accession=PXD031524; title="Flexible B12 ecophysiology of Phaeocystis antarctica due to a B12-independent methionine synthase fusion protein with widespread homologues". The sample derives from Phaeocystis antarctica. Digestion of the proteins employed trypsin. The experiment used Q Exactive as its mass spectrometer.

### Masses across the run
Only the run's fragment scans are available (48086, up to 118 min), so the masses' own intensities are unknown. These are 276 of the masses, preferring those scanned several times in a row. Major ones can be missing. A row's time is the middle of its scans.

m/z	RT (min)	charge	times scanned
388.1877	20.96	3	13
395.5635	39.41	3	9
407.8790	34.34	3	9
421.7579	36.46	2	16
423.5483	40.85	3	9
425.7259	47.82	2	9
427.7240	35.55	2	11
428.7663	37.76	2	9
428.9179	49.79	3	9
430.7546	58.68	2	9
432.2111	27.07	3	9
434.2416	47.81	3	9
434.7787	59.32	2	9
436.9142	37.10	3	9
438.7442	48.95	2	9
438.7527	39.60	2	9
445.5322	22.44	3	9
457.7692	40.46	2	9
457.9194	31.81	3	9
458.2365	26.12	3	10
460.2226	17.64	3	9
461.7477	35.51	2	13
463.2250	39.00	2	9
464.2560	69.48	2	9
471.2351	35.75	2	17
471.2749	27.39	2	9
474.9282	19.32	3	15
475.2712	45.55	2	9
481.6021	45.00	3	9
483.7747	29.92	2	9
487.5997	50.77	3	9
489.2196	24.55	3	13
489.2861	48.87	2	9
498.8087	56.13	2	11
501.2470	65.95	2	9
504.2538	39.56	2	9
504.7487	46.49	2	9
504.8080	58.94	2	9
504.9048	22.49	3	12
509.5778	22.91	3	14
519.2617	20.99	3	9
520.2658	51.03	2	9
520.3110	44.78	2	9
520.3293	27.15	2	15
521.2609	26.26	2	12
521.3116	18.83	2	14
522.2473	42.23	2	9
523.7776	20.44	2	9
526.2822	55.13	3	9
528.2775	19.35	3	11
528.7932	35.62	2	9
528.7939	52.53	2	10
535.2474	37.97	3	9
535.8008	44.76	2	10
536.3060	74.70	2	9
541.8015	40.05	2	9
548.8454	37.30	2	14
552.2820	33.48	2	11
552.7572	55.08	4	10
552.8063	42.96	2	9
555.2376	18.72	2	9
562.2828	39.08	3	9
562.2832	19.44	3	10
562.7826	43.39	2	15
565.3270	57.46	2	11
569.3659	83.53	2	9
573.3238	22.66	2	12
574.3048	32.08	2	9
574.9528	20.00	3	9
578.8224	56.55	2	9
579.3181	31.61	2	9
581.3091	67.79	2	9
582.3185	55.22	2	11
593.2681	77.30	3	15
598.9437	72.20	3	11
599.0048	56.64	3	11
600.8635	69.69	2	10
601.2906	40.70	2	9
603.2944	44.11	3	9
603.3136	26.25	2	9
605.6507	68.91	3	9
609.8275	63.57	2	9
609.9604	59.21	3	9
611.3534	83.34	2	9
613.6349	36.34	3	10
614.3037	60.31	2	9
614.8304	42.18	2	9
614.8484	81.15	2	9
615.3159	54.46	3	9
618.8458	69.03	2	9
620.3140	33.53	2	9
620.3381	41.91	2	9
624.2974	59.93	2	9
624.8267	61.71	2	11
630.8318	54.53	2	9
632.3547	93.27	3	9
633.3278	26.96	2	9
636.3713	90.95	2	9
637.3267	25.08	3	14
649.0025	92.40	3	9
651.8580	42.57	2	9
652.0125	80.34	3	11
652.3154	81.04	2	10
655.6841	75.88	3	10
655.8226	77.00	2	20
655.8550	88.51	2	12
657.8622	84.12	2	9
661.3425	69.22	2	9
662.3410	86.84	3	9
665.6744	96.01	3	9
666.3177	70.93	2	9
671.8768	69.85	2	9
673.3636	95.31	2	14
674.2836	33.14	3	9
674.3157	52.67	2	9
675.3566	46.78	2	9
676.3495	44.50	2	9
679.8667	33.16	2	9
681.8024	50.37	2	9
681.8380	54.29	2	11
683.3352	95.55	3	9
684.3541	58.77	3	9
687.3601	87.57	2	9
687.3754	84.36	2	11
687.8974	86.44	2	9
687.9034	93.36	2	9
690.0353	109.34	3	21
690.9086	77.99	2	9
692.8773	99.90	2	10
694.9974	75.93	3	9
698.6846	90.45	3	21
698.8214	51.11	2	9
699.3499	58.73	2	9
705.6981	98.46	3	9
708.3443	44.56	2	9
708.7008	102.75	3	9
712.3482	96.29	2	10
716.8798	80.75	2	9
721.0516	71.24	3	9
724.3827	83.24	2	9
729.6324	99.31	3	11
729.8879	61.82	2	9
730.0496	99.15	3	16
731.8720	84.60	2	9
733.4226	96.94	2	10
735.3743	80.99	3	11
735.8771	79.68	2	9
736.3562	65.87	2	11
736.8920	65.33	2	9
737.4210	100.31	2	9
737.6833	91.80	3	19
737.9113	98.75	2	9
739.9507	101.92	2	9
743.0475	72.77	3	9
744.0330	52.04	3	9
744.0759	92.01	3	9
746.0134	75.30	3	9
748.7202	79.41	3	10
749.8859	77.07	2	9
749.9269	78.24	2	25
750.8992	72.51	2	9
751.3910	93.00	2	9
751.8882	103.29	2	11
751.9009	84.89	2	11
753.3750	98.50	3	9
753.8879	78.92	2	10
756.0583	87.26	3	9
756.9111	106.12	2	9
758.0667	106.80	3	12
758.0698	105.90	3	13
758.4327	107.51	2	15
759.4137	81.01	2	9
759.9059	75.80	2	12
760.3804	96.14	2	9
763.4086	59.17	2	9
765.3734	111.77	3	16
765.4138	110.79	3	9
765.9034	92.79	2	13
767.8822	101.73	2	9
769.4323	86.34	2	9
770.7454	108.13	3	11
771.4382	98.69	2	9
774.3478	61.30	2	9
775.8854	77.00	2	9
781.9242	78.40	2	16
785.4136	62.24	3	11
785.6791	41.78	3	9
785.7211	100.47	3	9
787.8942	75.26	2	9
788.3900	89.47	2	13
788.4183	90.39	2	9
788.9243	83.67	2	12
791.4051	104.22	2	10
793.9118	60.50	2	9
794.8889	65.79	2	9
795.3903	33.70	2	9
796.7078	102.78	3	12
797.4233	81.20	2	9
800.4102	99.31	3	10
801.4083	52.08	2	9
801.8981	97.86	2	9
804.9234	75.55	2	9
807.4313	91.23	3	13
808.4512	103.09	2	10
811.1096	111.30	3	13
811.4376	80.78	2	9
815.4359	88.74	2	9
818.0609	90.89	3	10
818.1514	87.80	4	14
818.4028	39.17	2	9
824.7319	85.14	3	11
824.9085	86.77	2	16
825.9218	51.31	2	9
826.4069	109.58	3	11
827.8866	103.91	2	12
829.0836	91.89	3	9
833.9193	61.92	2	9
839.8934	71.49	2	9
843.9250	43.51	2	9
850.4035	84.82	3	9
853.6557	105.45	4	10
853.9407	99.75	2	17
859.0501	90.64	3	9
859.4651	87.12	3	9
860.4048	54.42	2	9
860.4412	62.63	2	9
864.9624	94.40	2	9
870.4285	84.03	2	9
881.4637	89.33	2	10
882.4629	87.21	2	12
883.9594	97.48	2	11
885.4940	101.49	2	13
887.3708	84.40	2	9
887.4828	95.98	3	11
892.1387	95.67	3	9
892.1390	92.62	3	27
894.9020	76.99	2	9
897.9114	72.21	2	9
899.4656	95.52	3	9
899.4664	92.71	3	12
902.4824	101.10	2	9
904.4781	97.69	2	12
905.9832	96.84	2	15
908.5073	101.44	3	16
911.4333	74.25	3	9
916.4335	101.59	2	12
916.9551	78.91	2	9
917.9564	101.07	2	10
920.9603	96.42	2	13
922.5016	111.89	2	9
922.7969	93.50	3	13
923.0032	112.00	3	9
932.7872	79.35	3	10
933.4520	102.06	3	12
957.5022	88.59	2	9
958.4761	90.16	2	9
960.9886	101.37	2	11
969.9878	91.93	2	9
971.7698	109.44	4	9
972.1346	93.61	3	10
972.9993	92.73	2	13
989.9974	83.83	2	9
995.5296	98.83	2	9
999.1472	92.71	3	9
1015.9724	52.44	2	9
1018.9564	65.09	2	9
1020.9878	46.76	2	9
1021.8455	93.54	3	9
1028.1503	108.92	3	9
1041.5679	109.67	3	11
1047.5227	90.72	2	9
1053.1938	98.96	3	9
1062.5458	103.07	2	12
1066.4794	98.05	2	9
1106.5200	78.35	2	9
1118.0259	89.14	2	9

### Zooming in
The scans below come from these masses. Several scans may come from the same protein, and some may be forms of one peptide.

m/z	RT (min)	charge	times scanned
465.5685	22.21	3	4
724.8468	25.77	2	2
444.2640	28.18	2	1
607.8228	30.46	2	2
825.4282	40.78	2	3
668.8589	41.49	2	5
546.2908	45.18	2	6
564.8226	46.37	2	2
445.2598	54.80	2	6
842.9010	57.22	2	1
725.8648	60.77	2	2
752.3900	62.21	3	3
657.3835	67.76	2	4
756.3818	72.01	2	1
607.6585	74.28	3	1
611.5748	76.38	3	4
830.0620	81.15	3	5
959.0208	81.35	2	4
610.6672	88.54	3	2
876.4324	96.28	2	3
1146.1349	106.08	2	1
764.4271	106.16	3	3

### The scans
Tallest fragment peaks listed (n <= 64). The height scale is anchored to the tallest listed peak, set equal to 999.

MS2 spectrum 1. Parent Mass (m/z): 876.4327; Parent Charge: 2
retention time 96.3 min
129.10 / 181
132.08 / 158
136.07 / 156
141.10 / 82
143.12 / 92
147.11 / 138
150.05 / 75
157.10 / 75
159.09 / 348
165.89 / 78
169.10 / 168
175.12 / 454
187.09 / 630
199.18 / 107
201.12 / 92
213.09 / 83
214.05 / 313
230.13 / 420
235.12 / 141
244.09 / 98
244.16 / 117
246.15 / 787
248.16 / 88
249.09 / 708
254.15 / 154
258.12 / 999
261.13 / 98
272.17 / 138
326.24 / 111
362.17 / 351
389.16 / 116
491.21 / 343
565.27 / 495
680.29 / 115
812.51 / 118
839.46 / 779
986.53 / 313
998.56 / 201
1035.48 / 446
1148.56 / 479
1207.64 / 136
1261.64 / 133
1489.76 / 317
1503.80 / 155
Peaks accounted for: y1 at 175.12, y2 at 246.15, b2 at 249.09, b3 at 362.17, b4 at 491.21, y5 at 565.27, y6 at 680.29, y9 at 1035.48, y10 at 1148.56, y11 at 1261.64
Possible sequences:
1. TM[Oxidation]LELLNQLDGFDAR (0.99)

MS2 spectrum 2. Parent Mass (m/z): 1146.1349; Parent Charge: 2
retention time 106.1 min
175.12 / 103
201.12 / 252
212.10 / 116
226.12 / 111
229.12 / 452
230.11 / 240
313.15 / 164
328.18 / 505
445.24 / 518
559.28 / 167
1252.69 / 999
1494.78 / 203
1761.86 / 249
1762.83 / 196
Peaks accounted for: a2 at 201.12, internal NP at 212.10, internal QP at 226.12, b2 at 229.12, internal TQ at 230.11, b3 at 328.18, y4 at 445.24, y5 at 559.28, y11 at 1252.69
Possible sequences:
1. DLVLTQGALQPLLEQLNPNSK (0.90)

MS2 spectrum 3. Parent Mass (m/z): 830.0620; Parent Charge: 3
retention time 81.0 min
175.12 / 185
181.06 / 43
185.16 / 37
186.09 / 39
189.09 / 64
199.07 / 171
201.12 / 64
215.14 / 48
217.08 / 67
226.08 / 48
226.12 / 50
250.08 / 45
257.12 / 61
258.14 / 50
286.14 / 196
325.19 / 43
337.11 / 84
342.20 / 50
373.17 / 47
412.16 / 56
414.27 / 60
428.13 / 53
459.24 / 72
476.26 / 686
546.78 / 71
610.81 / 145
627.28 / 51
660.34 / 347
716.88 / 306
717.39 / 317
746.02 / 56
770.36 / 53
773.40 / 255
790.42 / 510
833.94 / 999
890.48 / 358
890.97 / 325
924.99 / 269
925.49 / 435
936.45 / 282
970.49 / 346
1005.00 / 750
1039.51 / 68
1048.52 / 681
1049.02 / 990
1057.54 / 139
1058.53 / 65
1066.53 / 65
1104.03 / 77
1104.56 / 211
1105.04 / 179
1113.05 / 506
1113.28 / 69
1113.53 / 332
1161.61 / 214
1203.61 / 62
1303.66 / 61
Peaks accounted for: nothing assigned
Possible sequences: unidentified

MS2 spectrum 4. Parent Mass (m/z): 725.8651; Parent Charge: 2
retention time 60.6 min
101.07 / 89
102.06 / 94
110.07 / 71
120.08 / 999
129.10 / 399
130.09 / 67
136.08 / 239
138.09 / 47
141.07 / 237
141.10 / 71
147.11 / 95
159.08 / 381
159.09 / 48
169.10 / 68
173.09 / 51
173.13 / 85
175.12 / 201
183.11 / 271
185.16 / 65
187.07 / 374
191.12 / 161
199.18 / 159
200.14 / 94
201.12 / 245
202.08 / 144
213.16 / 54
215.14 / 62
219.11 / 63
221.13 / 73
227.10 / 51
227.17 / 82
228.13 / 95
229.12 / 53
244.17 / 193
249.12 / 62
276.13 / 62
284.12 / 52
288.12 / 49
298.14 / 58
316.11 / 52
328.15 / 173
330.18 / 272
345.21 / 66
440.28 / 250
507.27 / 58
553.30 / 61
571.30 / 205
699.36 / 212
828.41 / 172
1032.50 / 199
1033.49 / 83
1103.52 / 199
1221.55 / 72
Peaks accounted for: immonium E at 102.06, immonium F at 120.08, y1-H2O at 129.10, y1-NH3 at 130.09, internal AP-CO at 141.10, y1 at 147.11, internal EG-CO at 159.08, internal AP at 169.10, a2 at 173.13, b2-H2O at 183.11, internal EG at 187.07, internal FA-CO at 191.12, b2 at 201.12, internal FA at 219.11, internal TF-CO at 221.13, internal PE at 227.10, y2 at 244.17, internal TF at 249.12, internal FAG at 276.13, internal APE at 298.14, internal PET at 328.15, b3-H2O at 330.18, y3 at 345.21, y5-H2O at 553.30, y5 at 571.30, y7 at 699.36, y8 at 828.41, y10 at 1032.50
Possible sequences:
1. VTFAGFEGAPETPK (0.99)

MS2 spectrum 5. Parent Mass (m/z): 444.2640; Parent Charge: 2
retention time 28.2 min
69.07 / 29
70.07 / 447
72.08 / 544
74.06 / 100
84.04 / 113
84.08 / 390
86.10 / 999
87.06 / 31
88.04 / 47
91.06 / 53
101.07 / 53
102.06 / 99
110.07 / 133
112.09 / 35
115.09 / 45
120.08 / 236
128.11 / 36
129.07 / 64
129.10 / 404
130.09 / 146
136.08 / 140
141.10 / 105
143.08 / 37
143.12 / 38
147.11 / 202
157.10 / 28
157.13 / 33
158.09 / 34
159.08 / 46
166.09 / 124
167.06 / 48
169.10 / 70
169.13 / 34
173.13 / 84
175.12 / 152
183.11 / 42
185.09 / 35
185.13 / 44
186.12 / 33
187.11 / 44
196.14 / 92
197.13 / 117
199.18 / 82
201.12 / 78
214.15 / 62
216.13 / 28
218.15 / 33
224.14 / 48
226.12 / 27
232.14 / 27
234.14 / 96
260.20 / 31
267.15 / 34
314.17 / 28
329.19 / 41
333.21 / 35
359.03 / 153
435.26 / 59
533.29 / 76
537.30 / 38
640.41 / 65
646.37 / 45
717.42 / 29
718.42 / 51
Peaks accounted for: immonium V at 72.08, immonium E-H2O at 84.04, immonium K-NH3 at 84.08, immonium L/I at 86.10, a1 at 101.07, immonium E at 102.06, y1-H2O at 129.10, y1-NH3 at 130.09, y1 at 147.11, a2 at 214.15, y2-H2O at 216.13, b2-H2O at 224.14, y2 at 234.14, y5²⁺ at 267.15, internal IAE at 314.17, y3 at 333.21, precursor-H2O²⁺ at 435.26, y5 at 533.29, b5-H2O at 537.30, y6 at 646.37
Possible sequences:
1. QIIAEVSK (0.99)

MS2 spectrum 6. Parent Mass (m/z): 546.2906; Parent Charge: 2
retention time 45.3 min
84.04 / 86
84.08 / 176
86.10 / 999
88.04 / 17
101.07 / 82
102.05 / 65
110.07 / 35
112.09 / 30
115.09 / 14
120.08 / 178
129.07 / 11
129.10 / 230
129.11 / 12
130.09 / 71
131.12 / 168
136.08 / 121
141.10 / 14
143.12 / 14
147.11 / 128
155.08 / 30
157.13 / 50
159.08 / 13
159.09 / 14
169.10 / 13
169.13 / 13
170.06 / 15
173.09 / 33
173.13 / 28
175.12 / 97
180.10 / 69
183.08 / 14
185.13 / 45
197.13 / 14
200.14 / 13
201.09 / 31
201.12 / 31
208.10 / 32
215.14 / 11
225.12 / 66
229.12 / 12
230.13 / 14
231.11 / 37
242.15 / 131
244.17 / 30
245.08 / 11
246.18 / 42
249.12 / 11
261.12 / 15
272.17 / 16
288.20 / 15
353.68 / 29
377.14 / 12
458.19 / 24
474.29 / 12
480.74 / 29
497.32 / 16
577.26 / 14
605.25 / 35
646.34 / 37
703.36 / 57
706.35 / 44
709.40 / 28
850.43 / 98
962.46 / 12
Peaks accounted for: immonium E-H2O at 84.04, immonium K-NH3 at 84.08, immonium L/I at 86.10, a1 at 101.07, immonium E at 102.05, immonium F at 120.08, y1-H2O at 129.10, y1-NH3 at 130.09, y1 at 147.11, b2-NH3 at 183.08, y4²⁺ at 244.17, a5 at 577.26, b5 at 605.25
Possible sequences:
1. QAFEELVQK (0.65)

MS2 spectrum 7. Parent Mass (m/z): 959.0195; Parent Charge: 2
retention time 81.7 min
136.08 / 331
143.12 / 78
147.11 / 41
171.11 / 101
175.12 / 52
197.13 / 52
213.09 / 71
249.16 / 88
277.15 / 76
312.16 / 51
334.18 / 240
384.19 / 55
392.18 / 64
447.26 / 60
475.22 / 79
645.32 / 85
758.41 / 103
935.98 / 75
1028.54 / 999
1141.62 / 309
Peaks accounted for: immonium Y at 136.08, a2 at 143.12, y1 at 147.11, b2 at 171.11, internal YI-CO at 249.16, internal YI at 277.15, b3 at 334.18, internal PGTQ at 384.19, internal YID at 392.18, b4 at 447.26, b6-H2O at 645.32, b7-H2O at 758.41, y10 at 1028.54, y11 at 1141.62
Possible sequences:
1. AVYIDTIIPGTQAANLEK (0.90)

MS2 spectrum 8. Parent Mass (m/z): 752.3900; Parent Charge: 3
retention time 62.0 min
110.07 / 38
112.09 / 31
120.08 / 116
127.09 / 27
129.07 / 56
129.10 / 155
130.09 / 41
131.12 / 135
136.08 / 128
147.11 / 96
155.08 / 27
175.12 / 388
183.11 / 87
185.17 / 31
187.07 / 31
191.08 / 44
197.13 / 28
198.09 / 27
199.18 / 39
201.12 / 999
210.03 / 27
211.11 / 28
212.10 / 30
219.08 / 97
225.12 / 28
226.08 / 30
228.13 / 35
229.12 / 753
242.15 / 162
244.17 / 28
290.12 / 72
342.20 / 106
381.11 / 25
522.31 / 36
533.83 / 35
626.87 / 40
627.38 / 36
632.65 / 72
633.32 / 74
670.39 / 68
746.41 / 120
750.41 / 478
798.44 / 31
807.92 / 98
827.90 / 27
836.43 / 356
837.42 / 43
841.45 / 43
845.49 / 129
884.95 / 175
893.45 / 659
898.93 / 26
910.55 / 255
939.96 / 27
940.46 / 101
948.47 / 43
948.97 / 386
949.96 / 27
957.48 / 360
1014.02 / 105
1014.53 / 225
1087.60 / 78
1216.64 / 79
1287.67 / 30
Peaks accounted for: immonium R-NH3 at 112.09, y1 at 175.12, internal PV at 197.13, a2 at 201.12, b2-H2O at 211.11, internal QV at 228.13, b2 at 229.12, internal LQ at 242.15, b3 at 342.20, y9²⁺ at 533.83, y11²⁺ at 626.87, y12²⁺ at 670.39, y13²⁺ at 750.41, y14²⁺ at 807.92, y15²⁺ at 836.43, y16-NH3²⁺ at 884.95, y16²⁺ at 893.45, y8 at 910.55, y17-H2O²⁺ at 948.47, y17-NH3²⁺ at 948.97, y17²⁺ at 957.48, y18²⁺ at 1014.02, y18²⁺ 13C at 1014.53
Possible sequences:
1. DLLQNGDC[Carbamidomethyl]SSVRPVVNQVVR (0.99)

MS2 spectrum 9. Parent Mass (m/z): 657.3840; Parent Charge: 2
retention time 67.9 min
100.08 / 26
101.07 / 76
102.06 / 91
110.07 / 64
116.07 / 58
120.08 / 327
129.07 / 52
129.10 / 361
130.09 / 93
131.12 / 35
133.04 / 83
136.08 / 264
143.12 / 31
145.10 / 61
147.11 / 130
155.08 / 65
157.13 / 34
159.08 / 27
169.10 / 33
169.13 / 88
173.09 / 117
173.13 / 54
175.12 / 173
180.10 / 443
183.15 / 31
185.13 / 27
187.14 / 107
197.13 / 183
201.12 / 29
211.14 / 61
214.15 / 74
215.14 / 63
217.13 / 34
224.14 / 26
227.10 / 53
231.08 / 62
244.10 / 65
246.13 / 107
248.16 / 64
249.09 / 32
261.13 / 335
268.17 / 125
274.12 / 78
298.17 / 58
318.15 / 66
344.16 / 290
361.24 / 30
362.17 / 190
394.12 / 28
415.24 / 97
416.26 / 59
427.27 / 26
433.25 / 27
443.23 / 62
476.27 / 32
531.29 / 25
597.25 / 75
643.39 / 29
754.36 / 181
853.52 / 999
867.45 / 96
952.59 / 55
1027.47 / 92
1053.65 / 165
Peaks accounted for: immonium Q at 101.07, y1 at 175.12, b2-CH4SO at 197.13, b2 at 261.13, b3-CH4SO at 298.17, b3-H2O at 344.16, b3 at 362.17, y4 at 416.26, y8²⁺ at 427.27, b4-H2O at 443.23, y6 at 643.39, y8 at 853.52, y9 at 952.59, y10 at 1053.65
Possible sequences:
1. LM[Oxidation]TVPLVQGALR (0.99)
Looks chimeric with: ATLC[Carbamidomethyl]IYDDLTK [z=2] - y1 at 147.11, b2 at 173.09, y2 at 248.16, y3 at 361.24, y4 at 476.27, y6 at 754.36, y8 at 1027.47

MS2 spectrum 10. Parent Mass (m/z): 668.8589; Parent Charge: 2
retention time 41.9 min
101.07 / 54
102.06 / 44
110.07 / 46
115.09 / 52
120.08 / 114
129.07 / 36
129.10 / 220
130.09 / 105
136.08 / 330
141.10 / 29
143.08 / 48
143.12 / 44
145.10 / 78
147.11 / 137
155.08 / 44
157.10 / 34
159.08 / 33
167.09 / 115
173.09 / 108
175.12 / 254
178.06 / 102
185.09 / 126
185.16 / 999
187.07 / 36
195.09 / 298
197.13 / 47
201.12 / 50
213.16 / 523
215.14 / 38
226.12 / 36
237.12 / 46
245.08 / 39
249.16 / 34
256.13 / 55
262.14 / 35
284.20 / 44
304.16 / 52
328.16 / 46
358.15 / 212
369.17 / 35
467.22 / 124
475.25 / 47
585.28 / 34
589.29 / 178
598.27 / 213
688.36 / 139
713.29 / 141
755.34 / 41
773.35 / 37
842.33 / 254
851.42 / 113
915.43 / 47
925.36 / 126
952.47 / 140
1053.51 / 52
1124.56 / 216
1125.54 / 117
Peaks accounted for: y1-H2O at 129.10, y1-NH3 at 130.09, immonium Y at 136.08, internal AT-CO at 145.10, y1 at 147.11, internal AT-H2O at 155.08, internal AT at 173.09, a2 at 185.16, b2 at 213.16, y2 at 262.14, b3 at 284.20, internal VNN at 328.16, y4 at 475.25, y5 at 589.29, y6 at 688.36, y7 at 851.42, y8 at 952.47, y10 at 1124.56
Possible sequences:
1. LVATTYVNNVDK (0.99)
Looks chimeric with: GHYLNSTAATM[Oxidation]EDMYER [z=3] - y1 at 175.12, b2 at 195.09, y2 at 304.16, b3 at 358.15, y3 at 467.22, b5 at 585.28, y4 at 598.27, y5 at 713.29, b7 at 773.35, y6 at 842.33, b9 at 915.43

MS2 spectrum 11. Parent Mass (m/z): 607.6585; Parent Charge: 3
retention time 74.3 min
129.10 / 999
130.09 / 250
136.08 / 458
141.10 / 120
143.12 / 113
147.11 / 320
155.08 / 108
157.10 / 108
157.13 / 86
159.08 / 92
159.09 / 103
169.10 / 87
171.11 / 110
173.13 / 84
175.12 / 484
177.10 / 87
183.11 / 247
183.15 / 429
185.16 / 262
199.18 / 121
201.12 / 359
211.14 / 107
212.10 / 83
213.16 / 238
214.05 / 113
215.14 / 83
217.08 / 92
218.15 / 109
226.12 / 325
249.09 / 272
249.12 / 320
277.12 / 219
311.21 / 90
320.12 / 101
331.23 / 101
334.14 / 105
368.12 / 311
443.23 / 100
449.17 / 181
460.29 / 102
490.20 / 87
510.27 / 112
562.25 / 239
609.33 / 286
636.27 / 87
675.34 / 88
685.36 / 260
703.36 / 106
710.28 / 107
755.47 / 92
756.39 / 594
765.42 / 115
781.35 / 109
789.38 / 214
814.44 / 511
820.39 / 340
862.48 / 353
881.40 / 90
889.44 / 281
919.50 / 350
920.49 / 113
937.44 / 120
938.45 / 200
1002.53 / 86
Peaks accounted for: a2 at 173.13, y1 at 175.12, b2-H2O at 183.11, b2 at 201.12, y4 at 510.27, y5 at 609.33, y7 at 765.42, y8 at 862.48, y9 at 919.50
Possible sequences:
1. VTLPGSTM[Oxidation]VGPGVVTSFR (0.90)

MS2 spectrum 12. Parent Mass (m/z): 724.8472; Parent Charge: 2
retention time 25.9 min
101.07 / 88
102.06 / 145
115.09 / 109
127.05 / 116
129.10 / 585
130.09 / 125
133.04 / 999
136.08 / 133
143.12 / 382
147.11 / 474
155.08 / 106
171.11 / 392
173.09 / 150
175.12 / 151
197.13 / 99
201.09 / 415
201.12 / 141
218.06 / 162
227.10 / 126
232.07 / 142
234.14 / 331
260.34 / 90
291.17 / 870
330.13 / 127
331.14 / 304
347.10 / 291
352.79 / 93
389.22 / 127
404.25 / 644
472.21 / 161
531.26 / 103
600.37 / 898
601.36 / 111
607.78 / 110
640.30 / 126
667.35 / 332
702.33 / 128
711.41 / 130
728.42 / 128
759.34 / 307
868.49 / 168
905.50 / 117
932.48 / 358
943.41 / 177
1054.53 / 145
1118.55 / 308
Peaks accounted for: immonium Q at 101.07, immonium E at 102.06, y1-H2O at 129.10, y1-NH3 at 130.09, immonium C(cam) at 133.04, a2 at 143.12, y1 at 147.11, b2 at 171.11, internal PV at 197.13, internal C[Carbamidomethyl]G at 218.06, internal AC[Carbamidomethyl] at 232.07, y2 at 234.14, y3 at 291.17, b3 at 331.14, internal C[Carbamidomethyl]GE at 347.10, y4 at 404.25, y6 at 600.37, y7 at 728.42, y9-CH4SO at 868.49, y9 at 932.48, y11 at 1118.55
Possible sequences:
1. VAC[Carbamidomethyl]GEGM[Oxidation]QPVLGSK (0.99)

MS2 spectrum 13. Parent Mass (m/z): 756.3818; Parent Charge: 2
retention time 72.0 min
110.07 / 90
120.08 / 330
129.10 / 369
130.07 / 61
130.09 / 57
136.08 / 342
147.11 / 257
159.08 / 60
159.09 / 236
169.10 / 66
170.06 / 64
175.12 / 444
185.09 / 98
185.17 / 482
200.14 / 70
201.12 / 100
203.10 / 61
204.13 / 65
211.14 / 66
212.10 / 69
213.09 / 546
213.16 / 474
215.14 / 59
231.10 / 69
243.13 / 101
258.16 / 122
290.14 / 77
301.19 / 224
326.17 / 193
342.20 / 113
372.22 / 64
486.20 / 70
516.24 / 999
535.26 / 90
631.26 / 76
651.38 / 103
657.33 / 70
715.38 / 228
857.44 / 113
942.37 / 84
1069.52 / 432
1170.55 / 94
Peaks accounted for: y1 at 175.12, internal PD-CO at 185.09, a2 at 185.17, internal ET-CO at 203.10, internal PD at 213.09, b2 at 213.16, internal LE-CO at 215.14, internal ET at 231.10, internal LE at 243.13, y2 at 290.14, internal PDL at 326.17, b3 at 342.20, y4 at 516.24, y9²⁺ at 535.26, y5 at 631.26, y7 at 857.44, y9 at 1069.52, y10 at 1170.55
Possible sequences:
1. VLETPDLLDPEDR (0.99)

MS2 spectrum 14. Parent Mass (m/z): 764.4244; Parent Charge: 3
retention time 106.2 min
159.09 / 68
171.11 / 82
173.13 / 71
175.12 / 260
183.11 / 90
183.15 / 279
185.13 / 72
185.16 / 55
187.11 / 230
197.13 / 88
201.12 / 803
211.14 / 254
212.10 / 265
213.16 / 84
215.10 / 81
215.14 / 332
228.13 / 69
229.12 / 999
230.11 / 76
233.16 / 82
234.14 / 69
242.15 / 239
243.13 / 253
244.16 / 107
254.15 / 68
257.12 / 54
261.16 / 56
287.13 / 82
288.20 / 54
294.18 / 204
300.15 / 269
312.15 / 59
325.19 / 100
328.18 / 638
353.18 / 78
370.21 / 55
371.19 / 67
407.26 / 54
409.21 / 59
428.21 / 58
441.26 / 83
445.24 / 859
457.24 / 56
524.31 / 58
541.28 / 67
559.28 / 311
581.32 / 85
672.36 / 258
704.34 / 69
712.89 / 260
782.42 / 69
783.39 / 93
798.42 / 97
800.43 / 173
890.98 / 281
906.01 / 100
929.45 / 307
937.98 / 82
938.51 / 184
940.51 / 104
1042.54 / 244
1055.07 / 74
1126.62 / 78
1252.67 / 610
The same neutral mass as scan 2, at another charge and at about the same time. The peaks in common include scan 2's b2, b3, y4, y5 and y11.
Peaks accounted for: internal PL-CO at 183.15, internal AL at 185.13, internal LV-CO at 185.16, internal LT-H2O at 197.13, a2 at 201.12, internal PL at 211.14, internal NP at 212.10, internal LV at 213.16, internal LT at 215.14, internal LN at 228.13, b2 at 229.12, internal TQ at 230.11, y2 at 234.14, internal LQ at 242.15, internal LE at 243.13, internal QGA at 257.12, internal TQG at 287.13, internal LNP at 325.19, b3 at 328.18, internal LEQ-H2O at 353.18, internal QGAL at 370.21, internal LEQ at 371.19, y4-NH3 at 428.21, b4 at 441.26, y4 at 445.24, b5-H2O at 524.31, y5-H2O at 541.28, y5 at 559.28, y6 at 672.36, y7-H2O at 782.42, y7-NH3 at 783.39, b8 at 798.42, y7 at 800.43, y8 at 929.45, y9 at 1042.54, y11 at 1252.67
Possible sequences:
1. DLVLTQGALQPLLEQLNPNSK (0.99)

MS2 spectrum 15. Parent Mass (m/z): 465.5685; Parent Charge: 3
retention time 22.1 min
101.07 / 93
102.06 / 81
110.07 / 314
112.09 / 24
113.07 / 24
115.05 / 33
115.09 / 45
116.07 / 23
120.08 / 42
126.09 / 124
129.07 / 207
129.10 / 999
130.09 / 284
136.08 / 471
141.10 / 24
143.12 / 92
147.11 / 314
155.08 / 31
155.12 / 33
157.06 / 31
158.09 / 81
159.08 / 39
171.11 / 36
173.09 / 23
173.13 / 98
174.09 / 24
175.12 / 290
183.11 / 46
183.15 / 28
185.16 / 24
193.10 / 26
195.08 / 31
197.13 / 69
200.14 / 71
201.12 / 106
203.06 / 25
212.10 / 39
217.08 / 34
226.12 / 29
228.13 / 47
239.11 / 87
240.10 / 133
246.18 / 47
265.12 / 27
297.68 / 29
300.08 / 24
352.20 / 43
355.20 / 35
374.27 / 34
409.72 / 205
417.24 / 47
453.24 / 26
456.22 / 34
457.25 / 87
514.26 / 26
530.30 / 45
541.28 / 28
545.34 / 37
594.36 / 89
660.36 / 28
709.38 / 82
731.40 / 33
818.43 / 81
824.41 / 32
Peaks accounted for: a1 at 101.07, y1-H2O at 129.10, y1-NH3 at 130.09, immonium Y at 136.08, y1 at 147.11, b2-H2O at 239.11, b2-NH3 at 240.10, y2 at 246.18, y5²⁺ at 297.68, b3-H2O at 352.20, y6²⁺ at 355.20, y3 at 374.27, y8²⁺ at 456.22, y5 at 594.36, y6 at 709.38, y7 at 824.41
Possible sequences:
1. QQLNSDDGYKVK (0.99)

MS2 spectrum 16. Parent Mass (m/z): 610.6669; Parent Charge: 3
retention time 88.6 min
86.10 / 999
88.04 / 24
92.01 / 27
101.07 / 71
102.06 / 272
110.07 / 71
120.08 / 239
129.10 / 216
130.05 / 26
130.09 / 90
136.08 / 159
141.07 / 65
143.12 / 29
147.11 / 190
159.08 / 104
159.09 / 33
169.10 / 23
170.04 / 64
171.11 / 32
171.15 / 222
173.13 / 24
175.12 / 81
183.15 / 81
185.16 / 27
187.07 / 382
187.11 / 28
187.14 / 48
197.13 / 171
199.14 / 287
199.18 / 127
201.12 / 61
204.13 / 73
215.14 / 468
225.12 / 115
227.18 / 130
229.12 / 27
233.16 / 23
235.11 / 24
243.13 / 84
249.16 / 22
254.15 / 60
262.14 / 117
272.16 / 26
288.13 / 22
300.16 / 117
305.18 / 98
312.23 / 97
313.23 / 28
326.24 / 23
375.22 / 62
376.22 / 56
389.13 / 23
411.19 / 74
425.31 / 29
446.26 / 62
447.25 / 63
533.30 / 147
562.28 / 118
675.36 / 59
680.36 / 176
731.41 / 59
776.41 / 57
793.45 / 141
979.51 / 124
Peaks accounted for: nothing assigned
Possible sequences: unassigned

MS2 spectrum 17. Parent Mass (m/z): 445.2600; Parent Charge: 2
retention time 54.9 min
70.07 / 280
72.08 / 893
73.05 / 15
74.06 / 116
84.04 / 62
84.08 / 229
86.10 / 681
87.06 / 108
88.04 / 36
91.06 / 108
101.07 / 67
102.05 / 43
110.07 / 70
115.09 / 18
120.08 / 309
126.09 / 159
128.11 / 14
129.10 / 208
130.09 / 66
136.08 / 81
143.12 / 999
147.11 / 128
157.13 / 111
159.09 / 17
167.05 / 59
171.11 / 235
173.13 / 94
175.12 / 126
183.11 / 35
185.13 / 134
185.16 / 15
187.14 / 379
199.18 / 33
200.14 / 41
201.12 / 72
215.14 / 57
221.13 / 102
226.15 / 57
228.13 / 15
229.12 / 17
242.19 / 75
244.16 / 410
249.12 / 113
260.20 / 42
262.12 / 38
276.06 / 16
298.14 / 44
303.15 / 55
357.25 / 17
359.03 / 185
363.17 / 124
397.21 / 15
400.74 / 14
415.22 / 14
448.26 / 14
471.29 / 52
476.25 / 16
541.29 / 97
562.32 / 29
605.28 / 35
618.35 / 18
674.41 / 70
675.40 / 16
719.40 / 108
Peaks accounted for: immonium P at 70.07, immonium V at 72.08, immonium T at 74.06, immonium K-NH3 at 84.08, immonium L/I at 86.10, immonium N at 87.06, immonium F at 120.08, y1-H2O at 129.10, y1-NH3 at 130.09, a2 at 143.12, y1 at 147.11, b2 at 171.11, internal VT-CO at 173.13, internal VT-H2O at 183.11, internal NL-CO at 200.14, internal VT at 201.12, internal TF-CO at 221.13, y2-H2O at 226.15, internal NL at 228.13, y2 at 244.16, internal TF at 249.12, internal FN at 262.12, y3 at 357.25, internal TFN at 363.17, y7-H2O²⁺ at 400.74, y4 at 471.29, internal TFNL at 476.25, y5 at 618.35, y6 at 719.40
Possible sequences:
1. AVTFNLPK (0.99)

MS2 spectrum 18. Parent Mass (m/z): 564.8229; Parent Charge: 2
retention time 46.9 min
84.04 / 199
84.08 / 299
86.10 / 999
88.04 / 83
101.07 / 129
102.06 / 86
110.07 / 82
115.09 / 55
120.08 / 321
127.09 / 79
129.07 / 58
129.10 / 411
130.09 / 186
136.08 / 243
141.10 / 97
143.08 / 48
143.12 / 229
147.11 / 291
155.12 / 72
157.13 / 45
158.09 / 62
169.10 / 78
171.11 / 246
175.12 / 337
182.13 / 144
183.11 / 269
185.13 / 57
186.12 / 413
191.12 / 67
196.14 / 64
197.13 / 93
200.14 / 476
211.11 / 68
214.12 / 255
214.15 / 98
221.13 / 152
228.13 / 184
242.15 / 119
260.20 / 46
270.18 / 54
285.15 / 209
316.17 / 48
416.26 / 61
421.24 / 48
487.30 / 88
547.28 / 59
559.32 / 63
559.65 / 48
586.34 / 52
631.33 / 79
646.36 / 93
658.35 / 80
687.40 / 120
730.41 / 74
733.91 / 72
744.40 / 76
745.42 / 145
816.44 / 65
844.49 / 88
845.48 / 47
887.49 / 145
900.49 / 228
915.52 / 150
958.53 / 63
Peaks accounted for: immonium E-H2O at 84.04, immonium L/I at 86.10, immonium E at 102.06, a2 at 143.12, y1-NH3 at 158.09, b2 at 171.11, y1 at 175.12, a3 at 214.15, internal VAG at 228.13, b3 at 242.15, y4 at 416.26, y5 at 487.30, y7 at 687.40, y9 at 887.49, y10 at 958.53
Possible sequences:
1. AVAAETVAGALR (0.99)

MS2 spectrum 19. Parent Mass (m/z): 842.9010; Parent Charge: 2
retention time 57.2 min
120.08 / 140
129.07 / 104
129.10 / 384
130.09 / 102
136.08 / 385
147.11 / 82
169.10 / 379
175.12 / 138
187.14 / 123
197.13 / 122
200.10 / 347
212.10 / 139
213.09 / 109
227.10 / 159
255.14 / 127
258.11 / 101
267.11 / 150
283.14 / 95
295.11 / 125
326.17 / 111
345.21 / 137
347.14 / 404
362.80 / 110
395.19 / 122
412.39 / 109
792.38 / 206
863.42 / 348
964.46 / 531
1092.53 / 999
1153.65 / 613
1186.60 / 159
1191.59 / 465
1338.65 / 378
Peaks accounted for: immonium F at 120.08, y1 at 175.12, internal PV at 197.13, b2 at 200.10, internal M[Oxidation]F-CO at 267.11, internal M[Oxidation]F at 295.11, b3 at 347.14, y6 at 792.38, y7 at 863.42, y8 at 964.46, y9 at 1092.53, y10 at 1191.59, y11 at 1338.65
Possible sequences:
1. AQM[Oxidation]FVQTAFNC[Carbamidomethyl]PVR (0.99)

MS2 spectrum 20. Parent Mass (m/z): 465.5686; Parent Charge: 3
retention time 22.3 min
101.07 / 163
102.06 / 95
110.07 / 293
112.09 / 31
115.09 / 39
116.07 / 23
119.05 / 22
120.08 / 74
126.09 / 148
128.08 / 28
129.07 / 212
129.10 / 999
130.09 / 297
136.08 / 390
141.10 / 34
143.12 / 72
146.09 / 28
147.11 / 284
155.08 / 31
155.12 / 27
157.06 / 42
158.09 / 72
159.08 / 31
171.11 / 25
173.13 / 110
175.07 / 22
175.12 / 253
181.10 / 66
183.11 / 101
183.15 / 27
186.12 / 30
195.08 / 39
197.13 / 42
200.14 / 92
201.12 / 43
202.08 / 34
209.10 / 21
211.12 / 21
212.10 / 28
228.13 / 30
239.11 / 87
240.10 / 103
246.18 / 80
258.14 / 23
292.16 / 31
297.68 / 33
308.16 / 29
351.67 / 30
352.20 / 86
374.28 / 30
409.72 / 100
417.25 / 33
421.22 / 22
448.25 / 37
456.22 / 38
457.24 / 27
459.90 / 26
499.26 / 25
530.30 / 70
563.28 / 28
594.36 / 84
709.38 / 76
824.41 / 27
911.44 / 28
Same precursor as scan 15 and at about the same time. The peaks in common include scan 15's y1, y2, y3, y5, y5²⁺, y6, y7 and y8²⁺.
Peaks accounted for: a1 at 101.07, y1-H2O at 129.10, y1-NH3 at 130.09, immonium Y at 136.08, y1 at 147.11, b2-H2O at 239.11, b2-NH3 at 240.10, y2 at 246.18, y5²⁺ at 297.68, b3-H2O at 352.20, y3 at 374.28, internal GYKV at 448.25, y8²⁺ at 456.22, y5 at 594.36, y6 at 709.38, y7 at 824.41, y8 at 911.44
Possible sequences:
1. QQLNSDDGYKVK (0.99)

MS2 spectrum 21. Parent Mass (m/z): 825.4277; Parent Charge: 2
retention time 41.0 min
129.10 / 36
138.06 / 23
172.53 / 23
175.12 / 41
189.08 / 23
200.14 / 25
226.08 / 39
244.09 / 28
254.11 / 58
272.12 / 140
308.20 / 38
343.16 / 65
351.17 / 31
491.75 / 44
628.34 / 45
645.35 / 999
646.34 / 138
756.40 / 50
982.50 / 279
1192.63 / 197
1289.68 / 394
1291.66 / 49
Peaks accounted for: y1 at 175.12, b2 at 189.08, b3-H2O at 272.12, internal PPL at 308.20, b4-H2O at 343.16, y10²⁺ at 491.75, y6 at 628.34, y13²⁺ at 645.35, y8 at 756.40, y10 at 982.50, y12 at 1192.63, y13 at 1289.68
Possible sequences:
1. STTAPPLPEGAPTPSAR (0.90)

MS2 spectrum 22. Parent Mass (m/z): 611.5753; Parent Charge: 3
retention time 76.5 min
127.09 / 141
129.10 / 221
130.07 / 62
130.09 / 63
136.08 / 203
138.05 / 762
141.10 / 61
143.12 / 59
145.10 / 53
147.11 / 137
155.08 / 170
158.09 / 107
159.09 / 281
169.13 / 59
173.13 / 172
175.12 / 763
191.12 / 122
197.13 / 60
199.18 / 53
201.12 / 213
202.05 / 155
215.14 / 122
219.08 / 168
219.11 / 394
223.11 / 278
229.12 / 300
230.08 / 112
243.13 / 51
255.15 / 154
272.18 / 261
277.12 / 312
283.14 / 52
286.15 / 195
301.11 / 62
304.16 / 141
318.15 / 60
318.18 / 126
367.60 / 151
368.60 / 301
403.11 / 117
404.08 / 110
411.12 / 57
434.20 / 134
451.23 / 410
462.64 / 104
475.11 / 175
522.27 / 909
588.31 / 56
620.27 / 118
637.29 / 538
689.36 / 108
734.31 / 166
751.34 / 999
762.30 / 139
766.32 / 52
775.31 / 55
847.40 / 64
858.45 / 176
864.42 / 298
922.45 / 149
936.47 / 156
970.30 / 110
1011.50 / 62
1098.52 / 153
Peaks accounted for: nothing assigned
Possible sequences: unassigned

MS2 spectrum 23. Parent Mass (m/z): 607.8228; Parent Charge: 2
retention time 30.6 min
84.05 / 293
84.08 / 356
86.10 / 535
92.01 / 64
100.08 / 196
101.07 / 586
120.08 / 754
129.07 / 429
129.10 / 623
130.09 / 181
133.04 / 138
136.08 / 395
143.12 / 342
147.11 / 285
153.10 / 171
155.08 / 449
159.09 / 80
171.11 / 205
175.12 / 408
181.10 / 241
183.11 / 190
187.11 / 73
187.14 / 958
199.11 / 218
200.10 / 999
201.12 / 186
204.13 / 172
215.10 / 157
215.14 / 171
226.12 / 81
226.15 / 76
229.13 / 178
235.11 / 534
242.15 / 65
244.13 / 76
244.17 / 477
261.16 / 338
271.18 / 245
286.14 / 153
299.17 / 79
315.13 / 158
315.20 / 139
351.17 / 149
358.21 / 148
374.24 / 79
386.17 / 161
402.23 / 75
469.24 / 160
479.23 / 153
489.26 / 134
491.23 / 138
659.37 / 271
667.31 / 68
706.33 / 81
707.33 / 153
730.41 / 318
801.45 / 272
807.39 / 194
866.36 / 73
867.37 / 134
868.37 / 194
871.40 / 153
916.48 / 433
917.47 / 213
Peaks accounted for: immonium K-NH3 at 84.08, immonium L/I at 86.10, a2 at 101.07, b2 at 129.07, y1-H2O at 129.10, y1-NH3 at 130.09, y1 at 147.11, b3 at 200.10, y2-H2O at 226.15, internal AGL at 242.15, y2 at 244.17, a4 at 271.18, internal AVD at 286.14, b4 at 299.17, internal DAAG at 315.13, y3 at 315.20, y4 at 402.23, y5 at 489.26, y7 at 659.37, y8 at 730.41, y9 at 801.45, y10 at 916.48
Possible sequences:
1. AGAVDAAGLSSAPK (0.99)

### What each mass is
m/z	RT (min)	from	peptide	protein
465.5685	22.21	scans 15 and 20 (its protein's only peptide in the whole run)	QQLNSDDGYKVK	rps14 (rests on one peptide)
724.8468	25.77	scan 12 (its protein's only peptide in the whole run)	VAC[Carbamidomethyl]GEGM[Oxidation]QPVLGSK	glucan endo-1,3-beta-D-glucosidase (A0A6T7PLI0) (rests on one peptide)
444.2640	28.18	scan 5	QIIAEVSK	AMP-dependent synthetase/ligase domain-containing protein (A0A7S0E7J9)
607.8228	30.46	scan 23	AGAVDAAGLSSAPK	tRNA-binding domain-containing protein (A0A7S0I019)
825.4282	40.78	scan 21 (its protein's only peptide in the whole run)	STTAPPLPEGAPTPSAR	Ketosynthase family 3 (KS3) domain-containing protein (A0A7S0NDG9) (rests on one peptide)
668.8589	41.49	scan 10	LVATTYVNNVDK	ABC transporter domain-containing protein (A0A7S0E200)
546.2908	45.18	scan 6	QAFEELVQK (uncertain)	Uncharacterized protein (A0A7S0EQ92), if the peptide is right
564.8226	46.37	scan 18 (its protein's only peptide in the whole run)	AVAAETVAGALR	Chalcone-flavonone isomerase family protein (A0A7S0EWV9) (rests on one peptide)
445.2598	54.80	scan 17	AVTFNLPK	ABC transporter domain-containing protein (A0A7S0E200)
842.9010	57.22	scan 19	AQM[Oxidation]FVQTAFNC[Carbamidomethyl]PVR	AMP-dependent synthetase/ligase domain-containing protein (A0A7S0E7J9)
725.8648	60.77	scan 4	VTFAGFEGAPETPK	tRNA-binding domain-containing protein (A0A7S0I019)
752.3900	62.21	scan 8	DLLQNGDC[Carbamidomethyl]SSVRPVVNQVVR	Uncharacterized protein (A0A7S0H741)
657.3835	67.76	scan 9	LM[Oxidation]TVPLVQGALR	Uncharacterized protein (A0A7S0H741)
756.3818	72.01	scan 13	VLETPDLLDPEDR	Uncharacterized protein (A0A7S0EQ92)
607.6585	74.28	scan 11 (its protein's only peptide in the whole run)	VTLPGSTM[Oxidation]VGPGVVTSFR	Uncharacterized protein (A0A7S0F3H7) (rests on one peptide)
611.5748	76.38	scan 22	unassigned	-
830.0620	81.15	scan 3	unassigned	-
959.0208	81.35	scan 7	AVYIDTIIPGTQAANLEK	PDZ domain-containing protein (A0A7S0H6K3)
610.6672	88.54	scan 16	unassigned	-
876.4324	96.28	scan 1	TM[Oxidation]LELLNQLDGFDAR	AAA+ ATPase domain-containing protein (A0A7S0EH91)
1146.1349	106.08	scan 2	DLVLTQGALQPLLEQLNPNSK	IBB domain-containing protein (A0A7S0HUQ3)
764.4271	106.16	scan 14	DLVLTQGALQPLLEQLNPNSK	IBB domain-containing protein (A0A7S0HUQ3)

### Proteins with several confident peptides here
- Scans 4 and 23: 2 peptides of tRNA-binding domain-containing protein (PANT1444_LOCUS18764, A0A7S0I019). These scans cover residues 173-186 and 355-368 of its 415 residues.
- Scans 5 and 19: 2 peptides of AMP-dependent synthetase/ligase domain-containing protein (PANT1444_LOCUS4078, A0A7S0E7J9). These scans cover residues 57-70 and 264-271 of its 329 residues.
- Scans 8 and 9: 2 peptides of Uncharacterized protein (PANT1444_LOCUS1775, A0A7S0H741). These scans cover residues 91-122 of its 447 residues.
- Scans 10 and 17: 2 peptides of ABC transporter domain-containing protein (PANT1444_LOCUS2850, A0A7S0E200). These scans cover residues 160-167 and 228-239 of its 566 residues.